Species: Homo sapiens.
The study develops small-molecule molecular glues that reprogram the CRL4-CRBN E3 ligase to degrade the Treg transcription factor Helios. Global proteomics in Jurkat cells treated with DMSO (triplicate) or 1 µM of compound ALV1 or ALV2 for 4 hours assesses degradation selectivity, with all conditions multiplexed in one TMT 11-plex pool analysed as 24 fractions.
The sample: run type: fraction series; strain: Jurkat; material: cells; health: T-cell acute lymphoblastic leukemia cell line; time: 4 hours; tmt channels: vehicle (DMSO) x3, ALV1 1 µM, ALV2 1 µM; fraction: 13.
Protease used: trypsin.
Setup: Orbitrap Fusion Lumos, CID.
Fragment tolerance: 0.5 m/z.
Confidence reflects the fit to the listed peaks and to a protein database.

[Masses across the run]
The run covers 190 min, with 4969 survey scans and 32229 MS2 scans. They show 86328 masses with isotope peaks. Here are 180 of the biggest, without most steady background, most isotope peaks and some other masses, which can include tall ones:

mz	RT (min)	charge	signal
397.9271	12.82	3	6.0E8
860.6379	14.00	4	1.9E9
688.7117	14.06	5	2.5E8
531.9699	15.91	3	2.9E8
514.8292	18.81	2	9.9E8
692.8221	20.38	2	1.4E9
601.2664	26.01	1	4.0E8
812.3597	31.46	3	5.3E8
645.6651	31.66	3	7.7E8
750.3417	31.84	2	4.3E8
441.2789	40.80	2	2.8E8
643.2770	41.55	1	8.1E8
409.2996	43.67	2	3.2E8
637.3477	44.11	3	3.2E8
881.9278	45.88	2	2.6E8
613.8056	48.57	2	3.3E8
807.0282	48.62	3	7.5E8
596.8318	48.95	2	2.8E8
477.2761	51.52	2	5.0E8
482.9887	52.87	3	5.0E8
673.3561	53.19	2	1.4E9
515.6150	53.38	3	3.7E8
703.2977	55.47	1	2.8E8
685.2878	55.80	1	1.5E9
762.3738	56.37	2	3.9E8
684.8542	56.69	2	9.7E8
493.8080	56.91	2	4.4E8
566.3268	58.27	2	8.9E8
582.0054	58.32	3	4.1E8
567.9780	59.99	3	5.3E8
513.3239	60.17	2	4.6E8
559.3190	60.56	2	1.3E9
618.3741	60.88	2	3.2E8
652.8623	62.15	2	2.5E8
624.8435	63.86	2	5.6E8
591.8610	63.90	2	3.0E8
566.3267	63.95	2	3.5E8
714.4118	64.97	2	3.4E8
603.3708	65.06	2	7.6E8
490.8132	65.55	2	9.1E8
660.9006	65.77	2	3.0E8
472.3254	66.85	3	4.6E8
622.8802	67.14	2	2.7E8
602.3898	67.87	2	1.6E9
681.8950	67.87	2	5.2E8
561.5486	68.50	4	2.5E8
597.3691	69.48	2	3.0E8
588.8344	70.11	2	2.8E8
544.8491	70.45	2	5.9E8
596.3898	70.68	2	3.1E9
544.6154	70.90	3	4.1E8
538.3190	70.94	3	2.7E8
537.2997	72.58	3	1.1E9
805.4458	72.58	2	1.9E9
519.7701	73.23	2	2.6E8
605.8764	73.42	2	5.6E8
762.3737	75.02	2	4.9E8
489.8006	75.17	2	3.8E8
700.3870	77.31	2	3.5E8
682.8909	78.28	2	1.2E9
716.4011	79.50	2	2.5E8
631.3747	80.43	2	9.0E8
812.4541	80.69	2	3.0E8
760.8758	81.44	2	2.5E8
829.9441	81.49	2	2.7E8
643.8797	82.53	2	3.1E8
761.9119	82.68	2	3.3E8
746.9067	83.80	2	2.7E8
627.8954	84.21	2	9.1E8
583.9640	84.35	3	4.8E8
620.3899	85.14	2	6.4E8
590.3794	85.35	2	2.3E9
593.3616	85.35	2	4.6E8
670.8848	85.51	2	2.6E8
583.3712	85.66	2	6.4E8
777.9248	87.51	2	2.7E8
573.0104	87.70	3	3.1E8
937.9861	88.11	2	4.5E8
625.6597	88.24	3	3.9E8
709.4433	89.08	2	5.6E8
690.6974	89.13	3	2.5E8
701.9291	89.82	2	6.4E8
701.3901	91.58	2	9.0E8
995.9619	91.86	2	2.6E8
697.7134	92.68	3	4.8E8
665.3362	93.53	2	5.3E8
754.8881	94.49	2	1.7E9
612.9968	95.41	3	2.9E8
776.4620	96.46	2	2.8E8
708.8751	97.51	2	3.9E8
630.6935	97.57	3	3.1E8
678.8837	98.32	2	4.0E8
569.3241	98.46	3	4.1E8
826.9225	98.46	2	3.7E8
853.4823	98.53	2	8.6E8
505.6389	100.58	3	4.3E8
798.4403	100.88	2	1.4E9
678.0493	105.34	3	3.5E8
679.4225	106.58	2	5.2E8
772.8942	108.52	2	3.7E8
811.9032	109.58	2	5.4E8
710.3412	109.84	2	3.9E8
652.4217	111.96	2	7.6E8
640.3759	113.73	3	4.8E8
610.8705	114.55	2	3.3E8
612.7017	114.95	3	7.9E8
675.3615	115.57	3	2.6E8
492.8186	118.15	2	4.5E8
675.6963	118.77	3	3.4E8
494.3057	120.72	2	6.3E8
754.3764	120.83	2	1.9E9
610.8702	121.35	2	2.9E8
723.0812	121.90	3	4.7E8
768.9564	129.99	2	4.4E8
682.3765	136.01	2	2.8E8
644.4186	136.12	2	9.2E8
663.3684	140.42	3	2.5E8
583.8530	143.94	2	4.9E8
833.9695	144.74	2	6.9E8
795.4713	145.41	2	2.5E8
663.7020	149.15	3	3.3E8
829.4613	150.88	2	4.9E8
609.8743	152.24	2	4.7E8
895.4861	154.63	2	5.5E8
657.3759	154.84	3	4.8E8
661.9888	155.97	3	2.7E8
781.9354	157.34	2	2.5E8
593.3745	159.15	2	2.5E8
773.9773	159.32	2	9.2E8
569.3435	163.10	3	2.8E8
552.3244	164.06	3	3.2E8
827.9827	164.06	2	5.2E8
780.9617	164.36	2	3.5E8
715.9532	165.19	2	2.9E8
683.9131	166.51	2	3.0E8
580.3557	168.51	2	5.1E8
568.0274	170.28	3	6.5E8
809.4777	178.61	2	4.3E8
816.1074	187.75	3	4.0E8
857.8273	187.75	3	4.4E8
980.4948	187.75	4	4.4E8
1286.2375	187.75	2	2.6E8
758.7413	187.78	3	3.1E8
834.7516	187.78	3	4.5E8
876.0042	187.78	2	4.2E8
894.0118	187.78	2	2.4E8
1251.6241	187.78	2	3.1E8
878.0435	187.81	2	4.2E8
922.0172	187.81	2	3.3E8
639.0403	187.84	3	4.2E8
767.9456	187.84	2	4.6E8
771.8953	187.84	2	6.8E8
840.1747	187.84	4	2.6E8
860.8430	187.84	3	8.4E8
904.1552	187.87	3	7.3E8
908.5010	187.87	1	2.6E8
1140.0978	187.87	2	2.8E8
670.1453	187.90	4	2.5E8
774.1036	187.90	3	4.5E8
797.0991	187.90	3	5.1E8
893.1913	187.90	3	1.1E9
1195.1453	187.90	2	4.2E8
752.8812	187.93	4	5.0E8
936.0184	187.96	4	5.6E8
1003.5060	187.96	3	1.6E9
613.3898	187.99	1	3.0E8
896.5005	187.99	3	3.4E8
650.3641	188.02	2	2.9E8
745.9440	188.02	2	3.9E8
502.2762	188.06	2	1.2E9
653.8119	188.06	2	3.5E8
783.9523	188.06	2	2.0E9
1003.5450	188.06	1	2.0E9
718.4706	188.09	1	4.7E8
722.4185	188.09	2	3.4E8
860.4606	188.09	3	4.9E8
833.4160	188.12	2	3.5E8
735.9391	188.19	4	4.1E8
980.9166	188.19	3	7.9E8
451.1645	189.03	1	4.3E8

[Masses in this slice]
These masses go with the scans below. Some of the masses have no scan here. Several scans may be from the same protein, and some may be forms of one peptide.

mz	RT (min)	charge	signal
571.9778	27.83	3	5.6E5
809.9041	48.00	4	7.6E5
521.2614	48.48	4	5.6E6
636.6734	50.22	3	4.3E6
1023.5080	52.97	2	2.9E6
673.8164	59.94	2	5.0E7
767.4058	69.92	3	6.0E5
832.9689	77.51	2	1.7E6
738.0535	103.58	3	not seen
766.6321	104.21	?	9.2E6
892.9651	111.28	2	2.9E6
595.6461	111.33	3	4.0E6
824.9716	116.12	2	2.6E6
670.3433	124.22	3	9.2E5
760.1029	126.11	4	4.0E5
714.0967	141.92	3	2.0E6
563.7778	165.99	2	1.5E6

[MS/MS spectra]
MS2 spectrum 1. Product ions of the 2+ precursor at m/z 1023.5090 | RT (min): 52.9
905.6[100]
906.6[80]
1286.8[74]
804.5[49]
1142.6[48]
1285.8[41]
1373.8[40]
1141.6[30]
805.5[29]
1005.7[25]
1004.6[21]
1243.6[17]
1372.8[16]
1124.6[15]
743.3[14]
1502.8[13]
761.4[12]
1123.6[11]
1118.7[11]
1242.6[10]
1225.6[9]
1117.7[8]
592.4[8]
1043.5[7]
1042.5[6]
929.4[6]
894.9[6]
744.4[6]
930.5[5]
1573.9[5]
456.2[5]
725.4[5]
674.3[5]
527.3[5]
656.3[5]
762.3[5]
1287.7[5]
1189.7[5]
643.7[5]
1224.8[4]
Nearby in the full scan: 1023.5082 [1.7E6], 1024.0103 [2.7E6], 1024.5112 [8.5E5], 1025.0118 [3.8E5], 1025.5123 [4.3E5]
Possible peptides:
* EESGAAESPALVTPDSEK(tmt) [probable, 90%]
Assigned peaks: 456.2 b5-H2O; 527.3 b6-H2O; 592.4 y3; 643.7 y10²⁺; 656.3 b7-H2O; 674.3 b7; 743.3 b8-H2O; 744.4 b8-H2O M+1; 761.4 b8; 762.3 b8 M+1; 804.5 y5; 805.5 y5 M+1; 905.6 y6; 929.4 b10; 1004.6 y7; 1042.5 b11; 1117.7 y8; 1123.6 b12-H2O; 1124.6 b12-NH3; 1141.6 b12; 1224.8 b13-H2O; 1225.6 b13-NH3; 1242.6 b13; 1285.8 y10; 1372.8 y11

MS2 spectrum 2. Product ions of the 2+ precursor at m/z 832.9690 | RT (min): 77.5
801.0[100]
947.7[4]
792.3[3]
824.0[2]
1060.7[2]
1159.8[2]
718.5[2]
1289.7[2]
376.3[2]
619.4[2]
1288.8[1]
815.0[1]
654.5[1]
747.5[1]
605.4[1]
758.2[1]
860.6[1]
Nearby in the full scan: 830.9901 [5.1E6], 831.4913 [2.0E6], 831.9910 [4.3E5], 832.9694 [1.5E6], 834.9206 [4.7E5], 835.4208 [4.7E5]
Possible peptides:
* (tmt)-M(ox)EVISLQNEK(tmt) [probable, 90%]
Assigned peaks: 376.3 y1; 605.4 b3; 619.4 y3; 718.5 b4; 747.5 y4; 824.0 p-H2O²⁺; 947.7 y6; 1060.7 y7; 1159.8 y8; 1289.7 b9

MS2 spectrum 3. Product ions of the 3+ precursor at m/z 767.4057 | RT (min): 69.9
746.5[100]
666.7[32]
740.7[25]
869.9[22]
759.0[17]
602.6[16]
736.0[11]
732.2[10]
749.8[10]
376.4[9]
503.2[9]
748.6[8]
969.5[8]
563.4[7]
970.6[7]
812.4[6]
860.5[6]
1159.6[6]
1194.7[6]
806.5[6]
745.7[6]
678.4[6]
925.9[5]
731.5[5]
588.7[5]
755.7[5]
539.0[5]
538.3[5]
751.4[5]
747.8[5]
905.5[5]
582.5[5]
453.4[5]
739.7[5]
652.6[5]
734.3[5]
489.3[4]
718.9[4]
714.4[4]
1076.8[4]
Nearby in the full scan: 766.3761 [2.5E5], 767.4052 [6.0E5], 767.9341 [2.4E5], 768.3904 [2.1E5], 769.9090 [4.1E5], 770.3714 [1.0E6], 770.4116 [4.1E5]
Possible peptides:
* (tmt)-RPVPPEVAQQYQDIM(ox)QR [secure, 99%]
Assigned peaks: 453.4 b6²⁺; 503.2 b7²⁺; 538.3 b8²⁺; 563.4 y4; 582.5 b3; 602.6 b9²⁺; 666.7 b10²⁺; 678.4 y5; 806.5 y6; 869.9 b13²⁺; 905.5 b6; 969.5 y7

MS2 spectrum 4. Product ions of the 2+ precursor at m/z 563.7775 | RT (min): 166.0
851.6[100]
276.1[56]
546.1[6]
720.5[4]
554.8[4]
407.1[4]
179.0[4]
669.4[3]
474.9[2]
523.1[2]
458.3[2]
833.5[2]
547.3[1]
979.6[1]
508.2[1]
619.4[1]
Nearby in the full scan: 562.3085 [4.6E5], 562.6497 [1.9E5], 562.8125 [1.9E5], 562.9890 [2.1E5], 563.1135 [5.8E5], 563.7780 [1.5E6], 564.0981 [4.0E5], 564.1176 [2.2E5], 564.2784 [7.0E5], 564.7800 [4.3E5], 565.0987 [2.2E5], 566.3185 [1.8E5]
Possible peptides:
* (tmt)-FELTMPC(cam) [secure, 99%]
Assigned peaks: 179.0 y1; 276.1 y2; 407.1 y3; 508.2 y4; 554.8 p-H2O²⁺; 619.4 b3; 720.5 b4; 833.5 b5-H2O; 851.6 b5

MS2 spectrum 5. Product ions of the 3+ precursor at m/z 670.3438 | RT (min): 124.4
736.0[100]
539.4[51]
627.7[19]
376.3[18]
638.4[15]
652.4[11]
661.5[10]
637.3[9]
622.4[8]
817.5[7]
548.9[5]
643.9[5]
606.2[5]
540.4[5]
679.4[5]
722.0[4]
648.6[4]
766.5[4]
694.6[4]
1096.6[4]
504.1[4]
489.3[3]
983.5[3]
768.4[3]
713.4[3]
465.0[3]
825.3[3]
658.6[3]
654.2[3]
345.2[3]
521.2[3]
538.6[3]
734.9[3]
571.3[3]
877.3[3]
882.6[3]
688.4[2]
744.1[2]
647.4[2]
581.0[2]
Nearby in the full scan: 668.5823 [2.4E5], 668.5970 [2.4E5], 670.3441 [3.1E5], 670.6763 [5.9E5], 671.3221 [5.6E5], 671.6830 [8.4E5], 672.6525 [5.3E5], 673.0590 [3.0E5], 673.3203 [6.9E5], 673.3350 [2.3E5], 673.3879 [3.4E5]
Possible peptides:
* (tmt)-EYTAC(cam)ELM(ox)NIYK(tmt) [secure, 99%]
Assigned peaks: 376.3 y1; 539.4 y2; 540.4 y2 M+1; 548.9 b7²⁺; 622.4 b8²⁺; 652.4 y3; 658.6 y8²⁺; 679.4 b9²⁺; 736.0 b10²⁺; 766.5 y4; 983.5 b6; 1096.6 b7

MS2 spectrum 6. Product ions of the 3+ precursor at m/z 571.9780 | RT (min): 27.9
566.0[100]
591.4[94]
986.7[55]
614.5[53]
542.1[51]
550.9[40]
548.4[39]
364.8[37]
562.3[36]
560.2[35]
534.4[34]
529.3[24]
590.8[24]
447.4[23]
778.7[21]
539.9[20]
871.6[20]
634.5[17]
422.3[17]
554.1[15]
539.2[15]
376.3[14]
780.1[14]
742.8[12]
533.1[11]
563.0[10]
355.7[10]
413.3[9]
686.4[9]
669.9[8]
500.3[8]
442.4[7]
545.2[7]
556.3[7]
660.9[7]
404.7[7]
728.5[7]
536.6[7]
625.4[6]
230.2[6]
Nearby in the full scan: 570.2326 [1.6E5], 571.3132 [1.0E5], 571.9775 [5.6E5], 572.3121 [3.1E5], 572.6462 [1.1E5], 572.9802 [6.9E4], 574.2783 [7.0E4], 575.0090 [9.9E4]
Possible peptides:
* (tmt)-LVGDQEDHGSAK(tmt) [secure, 99%]
Assigned peaks: 364.8 y5²⁺; 376.3 y1; 413.3 y6-H2O²⁺; 422.3 y6²⁺; 442.4 b2; 447.4 y2; 534.4 y3; 550.9 y8²⁺; 562.3 b8²⁺; 566.0 p-H2O³⁺; 590.8 b9²⁺; 591.4 y4; 614.5 b4; 625.4 b10-H2O²⁺; 634.5 b10²⁺; 660.9 b11-H2O²⁺; 669.9 b11²⁺; 686.4 y11²⁺; 728.5 y5; 742.8 b5; 871.6 b6; 986.7 b7

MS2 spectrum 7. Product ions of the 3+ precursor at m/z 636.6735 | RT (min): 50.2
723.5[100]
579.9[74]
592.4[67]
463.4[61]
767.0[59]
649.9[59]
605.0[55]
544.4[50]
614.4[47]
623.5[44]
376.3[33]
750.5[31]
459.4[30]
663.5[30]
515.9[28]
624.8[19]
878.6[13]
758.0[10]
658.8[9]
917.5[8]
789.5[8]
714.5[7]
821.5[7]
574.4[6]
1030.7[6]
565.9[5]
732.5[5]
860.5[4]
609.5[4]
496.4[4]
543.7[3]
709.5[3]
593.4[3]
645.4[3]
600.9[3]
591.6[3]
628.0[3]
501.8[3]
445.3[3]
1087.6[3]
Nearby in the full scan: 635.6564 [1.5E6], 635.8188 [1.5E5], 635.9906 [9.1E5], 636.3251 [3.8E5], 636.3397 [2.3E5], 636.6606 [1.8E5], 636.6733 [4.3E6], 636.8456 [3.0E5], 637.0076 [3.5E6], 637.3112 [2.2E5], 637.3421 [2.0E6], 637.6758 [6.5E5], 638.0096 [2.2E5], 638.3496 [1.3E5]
Possible peptides:
* (tmt)-HC(cam)YVQLGASAESK(tmt) [secure, 99%]
Assigned peaks: 376.3 y1; 445.3 y2-H2O; 459.4 b5²⁺; 463.4 y2; 496.4 y8²⁺; 515.9 b6²⁺; 544.4 b7²⁺; 574.4 y3-H2O; 579.9 b8²⁺; 592.4 y3; 593.4 y3 M+1; 614.4 b9-H2O²⁺; 623.5 b9²⁺; 645.4 y4-H2O; 649.9 b10-H2O²⁺; 658.8 b10²⁺; 663.5 y4; 714.5 b11-H2O²⁺; 723.5 b11²⁺; 732.5 y5-H2O; 750.5 y5; 758.0 b12-H2O²⁺; 767.0 b12²⁺; 789.5 b4; 821.5 y6; 860.5 y7-H2O; 878.6 y7; 917.5 b5; 1030.7 b6; 1087.6 b7

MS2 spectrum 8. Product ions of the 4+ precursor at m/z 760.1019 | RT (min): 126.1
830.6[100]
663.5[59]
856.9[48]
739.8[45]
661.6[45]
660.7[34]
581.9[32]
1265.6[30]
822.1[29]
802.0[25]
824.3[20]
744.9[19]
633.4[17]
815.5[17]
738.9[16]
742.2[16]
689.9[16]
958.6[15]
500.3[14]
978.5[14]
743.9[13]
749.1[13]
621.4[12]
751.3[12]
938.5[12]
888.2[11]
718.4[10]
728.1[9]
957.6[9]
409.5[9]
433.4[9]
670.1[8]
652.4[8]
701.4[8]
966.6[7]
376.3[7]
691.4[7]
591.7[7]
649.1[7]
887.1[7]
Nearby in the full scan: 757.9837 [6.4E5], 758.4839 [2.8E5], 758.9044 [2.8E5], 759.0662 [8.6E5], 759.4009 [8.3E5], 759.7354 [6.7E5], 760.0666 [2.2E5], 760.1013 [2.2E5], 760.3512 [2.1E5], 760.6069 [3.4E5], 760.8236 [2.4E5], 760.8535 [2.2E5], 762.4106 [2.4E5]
Possible peptides:
* (tmt)-VC(cam)YYYDGDIGNYYYGQGHPM(ox)K(tmt) [secure, 99%]
Assigned peaks: 376.3 y1; 500.3 y7²⁺; 581.9 y8²⁺; 591.7 y13³⁺; 633.4 b8²⁺; 649.1 y15³⁺; 652.4 b3; 663.5 y9²⁺; 689.9 b9²⁺; 718.4 b10²⁺; 744.9 y10²⁺; 802.0 y11²⁺; 815.5 b4; 830.6 y12²⁺; 856.9 b12²⁺; 887.1 y13²⁺; 938.5 b13²⁺; 978.5 b5; 1265.6 b8

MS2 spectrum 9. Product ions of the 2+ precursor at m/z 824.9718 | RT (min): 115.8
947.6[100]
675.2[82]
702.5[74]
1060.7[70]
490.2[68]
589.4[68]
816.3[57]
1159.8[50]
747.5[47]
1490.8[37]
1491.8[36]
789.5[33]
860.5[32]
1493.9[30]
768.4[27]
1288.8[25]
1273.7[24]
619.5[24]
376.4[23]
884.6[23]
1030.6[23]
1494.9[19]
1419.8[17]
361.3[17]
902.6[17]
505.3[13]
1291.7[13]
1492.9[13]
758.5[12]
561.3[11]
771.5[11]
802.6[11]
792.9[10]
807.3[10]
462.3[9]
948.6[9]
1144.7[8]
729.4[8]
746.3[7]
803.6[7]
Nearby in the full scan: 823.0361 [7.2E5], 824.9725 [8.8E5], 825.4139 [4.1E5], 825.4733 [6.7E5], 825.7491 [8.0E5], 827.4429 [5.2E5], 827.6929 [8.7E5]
Relative to scan 2, the neutral mass is about 15.99 Da lighter. The peaks in common include scan 2's y1, y3, y4, y6, y7 and y8. Shifted by that mass: scan 2's b3 to 589.4, b4 to 702.5, b9 to 1273.7.
Possible peptides:
* (tmt)-MEVISLQNEK(tmt) [secure, 99%]
Assigned peaks: 361.3 b1; 376.4 y1; 462.3 a2; 490.2 b2; 505.3 y2; 561.3 a3; 589.4 b3; 619.5 y3; 702.5 b4; 729.4 y4-H2O; 747.5 y4; 771.5 b5-H2O; 789.5 b5; 816.3 p-H2O²⁺; 860.5 y5; 884.6 b6-H2O; 902.6 b6; 947.6 y6; 948.6 y6 M+1; 1030.6 b7; 1060.7 y7; 1144.7 b8; 1159.8 y8; 1273.7 b9; 1288.8 y9

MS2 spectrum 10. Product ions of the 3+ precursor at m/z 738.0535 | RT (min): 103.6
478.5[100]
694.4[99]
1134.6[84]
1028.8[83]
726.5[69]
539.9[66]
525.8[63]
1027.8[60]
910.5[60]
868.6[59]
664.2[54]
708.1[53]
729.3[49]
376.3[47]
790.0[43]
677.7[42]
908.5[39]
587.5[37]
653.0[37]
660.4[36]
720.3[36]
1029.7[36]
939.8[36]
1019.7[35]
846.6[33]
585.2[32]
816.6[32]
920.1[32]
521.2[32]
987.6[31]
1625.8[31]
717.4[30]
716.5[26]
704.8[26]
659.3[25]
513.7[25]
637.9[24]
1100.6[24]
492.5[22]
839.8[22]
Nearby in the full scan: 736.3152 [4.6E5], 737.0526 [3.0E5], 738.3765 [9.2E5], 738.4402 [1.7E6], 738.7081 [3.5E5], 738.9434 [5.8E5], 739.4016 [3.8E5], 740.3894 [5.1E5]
Possible peptides:
* (tmt)-K(tmt)PFSC(cam)PEC(cam)NLQFAR [secure, 99%]
Assigned peaks: 521.2 y4; 539.9 b5²⁺; 587.5 b1; 653.0 b7²⁺; 790.0 b9²⁺; 846.6 b10²⁺; 908.5 y7; 910.5 b11²⁺; 1019.7 b13²⁺; 1134.6 y9; 1625.8 y13

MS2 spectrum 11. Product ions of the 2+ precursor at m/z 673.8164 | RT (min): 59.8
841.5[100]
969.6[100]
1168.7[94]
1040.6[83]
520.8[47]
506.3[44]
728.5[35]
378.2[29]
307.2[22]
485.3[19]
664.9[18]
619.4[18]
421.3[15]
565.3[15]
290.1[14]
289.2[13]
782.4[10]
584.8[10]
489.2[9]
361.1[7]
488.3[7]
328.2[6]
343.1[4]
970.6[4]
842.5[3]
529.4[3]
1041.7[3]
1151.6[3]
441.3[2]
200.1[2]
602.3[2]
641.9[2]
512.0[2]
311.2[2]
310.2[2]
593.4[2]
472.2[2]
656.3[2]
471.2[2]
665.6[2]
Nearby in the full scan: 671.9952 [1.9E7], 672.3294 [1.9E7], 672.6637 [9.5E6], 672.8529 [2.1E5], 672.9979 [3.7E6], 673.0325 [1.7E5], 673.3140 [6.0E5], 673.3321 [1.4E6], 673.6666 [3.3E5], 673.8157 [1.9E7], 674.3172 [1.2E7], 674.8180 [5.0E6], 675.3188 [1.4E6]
Possible peptides:
* (tmt)-DGYYIQAQC(cam) [secure, 99%]
Assigned peaks: 289.2 y2-H2O; 290.1 y2-NH3; 307.2 y2; 361.1 y3-NH3; 378.2 y3; 488.3 y4-H2O; 489.2 y4-NH3; 506.3 y4; 565.3 b3; 602.3 y5-NH3; 619.4 y5; 664.9 p-H2O²⁺; 728.5 b4; 782.4 y6; 841.5 b5; 842.5 b5 M+1; 969.6 b6; 970.6 b6 M+1; 1040.6 b7; 1041.7 b7 M+1; 1151.6 b8-NH3; 1168.7 b8

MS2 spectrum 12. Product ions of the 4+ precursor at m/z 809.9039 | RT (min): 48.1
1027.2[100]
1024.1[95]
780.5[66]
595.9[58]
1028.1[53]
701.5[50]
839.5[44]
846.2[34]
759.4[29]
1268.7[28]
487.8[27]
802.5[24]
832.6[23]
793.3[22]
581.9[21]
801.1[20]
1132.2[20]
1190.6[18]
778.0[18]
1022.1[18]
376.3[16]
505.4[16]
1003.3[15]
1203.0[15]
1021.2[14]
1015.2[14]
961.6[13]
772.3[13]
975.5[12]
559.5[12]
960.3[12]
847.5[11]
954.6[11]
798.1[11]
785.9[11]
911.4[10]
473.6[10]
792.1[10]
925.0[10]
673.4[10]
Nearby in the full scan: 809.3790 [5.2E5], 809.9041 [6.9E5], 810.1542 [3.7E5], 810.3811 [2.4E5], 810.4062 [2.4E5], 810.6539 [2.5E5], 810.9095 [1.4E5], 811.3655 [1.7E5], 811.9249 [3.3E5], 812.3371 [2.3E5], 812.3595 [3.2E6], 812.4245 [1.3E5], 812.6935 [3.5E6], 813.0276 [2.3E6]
Possible peptides:
* (tmt)-EK(tmt)EESEPTC(cam)EPSREEEMPVEK(tmt) [secure, 99%]
Assigned peaks: 376.3 y1; 487.8 b4²⁺; 505.4 y2; 595.9 b6²⁺; 673.4 b13³⁺; 701.5 y4; 759.4 b15³⁺; 780.5 y11²⁺; 798.1 y18³⁺; 802.5 b16³⁺; 832.6 y5; 839.5 b10²⁺; 846.2 b17³⁺; 925.0 y13²⁺; 960.3 y20³⁺; 961.6 y6; 975.5 y14²⁺; 1015.2 y15-H2O²⁺; 1024.1 y15²⁺; 1132.2 y17²⁺; 1190.6 b6; 1203.0 b16²⁺; 1268.7 b17²⁺

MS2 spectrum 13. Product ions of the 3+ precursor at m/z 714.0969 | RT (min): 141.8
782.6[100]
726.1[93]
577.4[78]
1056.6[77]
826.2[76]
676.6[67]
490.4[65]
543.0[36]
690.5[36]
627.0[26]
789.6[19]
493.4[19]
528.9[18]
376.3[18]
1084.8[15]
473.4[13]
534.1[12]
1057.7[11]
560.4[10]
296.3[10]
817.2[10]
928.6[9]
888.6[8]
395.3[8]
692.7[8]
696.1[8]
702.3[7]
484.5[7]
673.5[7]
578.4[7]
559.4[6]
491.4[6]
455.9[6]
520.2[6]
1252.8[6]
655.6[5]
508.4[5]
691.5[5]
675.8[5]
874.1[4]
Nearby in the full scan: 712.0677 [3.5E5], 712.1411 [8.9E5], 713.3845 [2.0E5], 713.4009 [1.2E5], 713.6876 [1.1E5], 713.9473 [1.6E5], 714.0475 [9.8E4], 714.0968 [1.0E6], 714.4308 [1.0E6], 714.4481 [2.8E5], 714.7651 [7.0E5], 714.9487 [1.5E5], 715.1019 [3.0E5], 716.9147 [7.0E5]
Possible peptides:
* (tmt)-PTTLNTAGAPVVVISNK(tmt) [secure, 99%]
Assigned peaks: 376.3 y1; 395.3 y5²⁺; 473.4 y2-NH3; 484.5 b8-H2O²⁺; 490.4 y2; 491.4 y2 M+1; 493.4 b8²⁺; 528.9 b9²⁺; 534.1 y8-H2O²⁺; 543.0 y8²⁺; 559.4 y3-H2O; 560.4 y3-NH3; 577.4 y3; 627.0 b11²⁺; 673.5 y4-NH3; 676.6 b12²⁺; 690.5 y4; 691.5 y4 M+1; 726.1 b13²⁺; 782.6 b14²⁺; 789.6 y5; 817.2 b15-H2O²⁺; 826.2 b15²⁺; 874.1 b16-H2O²⁺; 888.6 y6; 928.6 b7; 1056.6 b9; 1057.7 b9 M+1; 1084.8 y8; 1252.8 b11

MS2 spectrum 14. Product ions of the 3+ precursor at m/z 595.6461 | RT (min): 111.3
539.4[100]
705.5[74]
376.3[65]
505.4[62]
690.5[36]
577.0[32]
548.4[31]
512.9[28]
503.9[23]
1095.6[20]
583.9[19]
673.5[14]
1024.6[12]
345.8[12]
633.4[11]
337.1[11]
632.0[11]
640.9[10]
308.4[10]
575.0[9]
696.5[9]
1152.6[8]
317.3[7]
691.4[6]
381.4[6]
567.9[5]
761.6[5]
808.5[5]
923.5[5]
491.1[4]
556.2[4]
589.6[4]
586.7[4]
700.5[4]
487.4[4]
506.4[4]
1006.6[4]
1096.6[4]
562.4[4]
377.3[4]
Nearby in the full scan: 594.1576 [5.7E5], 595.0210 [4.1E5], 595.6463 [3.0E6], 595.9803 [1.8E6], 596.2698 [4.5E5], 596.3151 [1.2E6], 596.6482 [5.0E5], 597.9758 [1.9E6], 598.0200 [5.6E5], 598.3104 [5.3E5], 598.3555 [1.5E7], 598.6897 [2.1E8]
Possible peptides:
* (tmt)-FNVW(diox)DTAGQEK(tmt) [probable, 85%]
* anything else [outside chance, 15%]
Assigned peaks: 317.3 y3²⁺; 345.8 y4²⁺; 376.3 y1; 377.3 b1; 381.4 y5²⁺; 487.4 y2-H2O; 503.9 b6-H2O²⁺; 505.4 y2; 506.4 y2 M+1; 512.9 b6²⁺; 539.4 b7-H2O²⁺; 548.4 b7²⁺; 562.4 a3; 567.9 b8-H2O²⁺; 577.0 b8²⁺; 632.0 b9-H2O²⁺; 633.4 y3; 640.9 b9²⁺; 673.5 y4-NH3; 690.5 y4; 691.4 y4 M+1; 761.6 y5; 808.5 b4; 923.5 b5; 1006.6 b6-H2O; 1024.6 b6; 1095.6 b7; 1096.6 b7 M+1; 1152.6 b8

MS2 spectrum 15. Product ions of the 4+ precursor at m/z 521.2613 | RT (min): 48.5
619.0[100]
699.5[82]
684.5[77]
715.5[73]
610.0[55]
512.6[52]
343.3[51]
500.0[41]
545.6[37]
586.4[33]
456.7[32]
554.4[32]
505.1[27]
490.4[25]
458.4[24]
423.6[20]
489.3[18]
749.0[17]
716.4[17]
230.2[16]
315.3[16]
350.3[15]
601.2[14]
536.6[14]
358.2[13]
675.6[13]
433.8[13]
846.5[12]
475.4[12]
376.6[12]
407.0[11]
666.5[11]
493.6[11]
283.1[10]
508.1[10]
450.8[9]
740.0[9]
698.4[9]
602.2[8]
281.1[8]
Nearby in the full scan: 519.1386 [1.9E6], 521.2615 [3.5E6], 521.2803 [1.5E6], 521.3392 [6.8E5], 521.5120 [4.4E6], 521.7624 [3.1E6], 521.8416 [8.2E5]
Possible peptides:
* (tmt)-LDQEMEQLNHHTTTR [secure, 99%]
Assigned peaks: 315.3 a1; 343.3 b1; 433.8 y7²⁺; 456.7 y11³⁺; 458.4 b2; 490.4 y8²⁺; 500.0 y12³⁺; 554.4 y9²⁺; 586.4 b3; 619.0 y10²⁺; 684.5 y11²⁺; 698.4 b4-NH3; 715.5 b4; 716.4 b4 M+1; 740.0 y12-H2O²⁺; 749.0 y12²⁺; 846.5 b5

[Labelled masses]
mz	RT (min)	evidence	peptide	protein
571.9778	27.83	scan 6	(tmt)-LVGDQEDHGSAK(tmt)	ZBTB24
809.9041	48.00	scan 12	(tmt)-EK(tmt)EESEPTC(cam)EPSREEEMPVEK(tmt)	ZBTB24
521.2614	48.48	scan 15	(tmt)-LDQEMEQLNHHTTTR	RAD50
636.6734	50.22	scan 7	(tmt)-HC(cam)YVQLGASAESK(tmt)	MYO7B
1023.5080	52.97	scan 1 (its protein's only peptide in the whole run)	EESGAAESPALVTPDSEK(tmt)	KTI12 (rests on one peptide)
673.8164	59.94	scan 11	(tmt)-DGYYIQAQC(cam)	RAN
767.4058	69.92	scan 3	(tmt)-RPVPPEVAQQYQDIM(ox)QR	CC2D1A
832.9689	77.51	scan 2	(tmt)-M(ox)EVISLQNEK(tmt)	RAD50
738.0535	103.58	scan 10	(tmt)-K(tmt)PFSC(cam)PEC(cam)NLQFAR	ZBTB24
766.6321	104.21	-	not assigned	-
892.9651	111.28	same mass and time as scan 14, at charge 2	(tmt)-FNVW(diox)DTAGQEK(tmt)	RAN
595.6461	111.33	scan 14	(tmt)-FNVW(diox)DTAGQEK(tmt)	RAN
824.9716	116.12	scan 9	(tmt)-MEVISLQNEK(tmt)	RAD50
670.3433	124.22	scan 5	(tmt)-EYTAC(cam)ELM(ox)NIYK(tmt)	FARSB
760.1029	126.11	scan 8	(tmt)-VC(cam)YYYDGDIGNYYYGQGHPM(ox)K(tmt)	HDAC2
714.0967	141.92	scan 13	(tmt)-PTTLNTAGAPVVVISNK(tmt)	ZBTB24
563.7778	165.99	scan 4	(tmt)-FELTMPC(cam)	FARSB

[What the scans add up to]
- Scans 2, 9 and 15: 2 peptides of DNA repair protein RAD50 (RAD50, Q92878). These scans cover residues 502-511 and 521-535 of its 1312 residues.
- Scans 4 and 5: 2 peptides of Phenylalanine--tRNA ligase beta subunit (FARSB, Q9NSD9). These scans cover residues 191-202 and 572-578 of its 589 residues.
- Scans 6, 10, 12 and 13: 4 peptides of Zinc finger and BTB domain-containing protein 24 (ZBTB24, O43167). These scans cover residues 137-153, 215-235, 269-280 and 488-501 of its 697 residues.
- Scans 11 and 14: 2 peptides of GTP-binding nuclear protein Ran (RAN, P62826). These scans cover residues 61-71 and 77-85 of its 216 residues.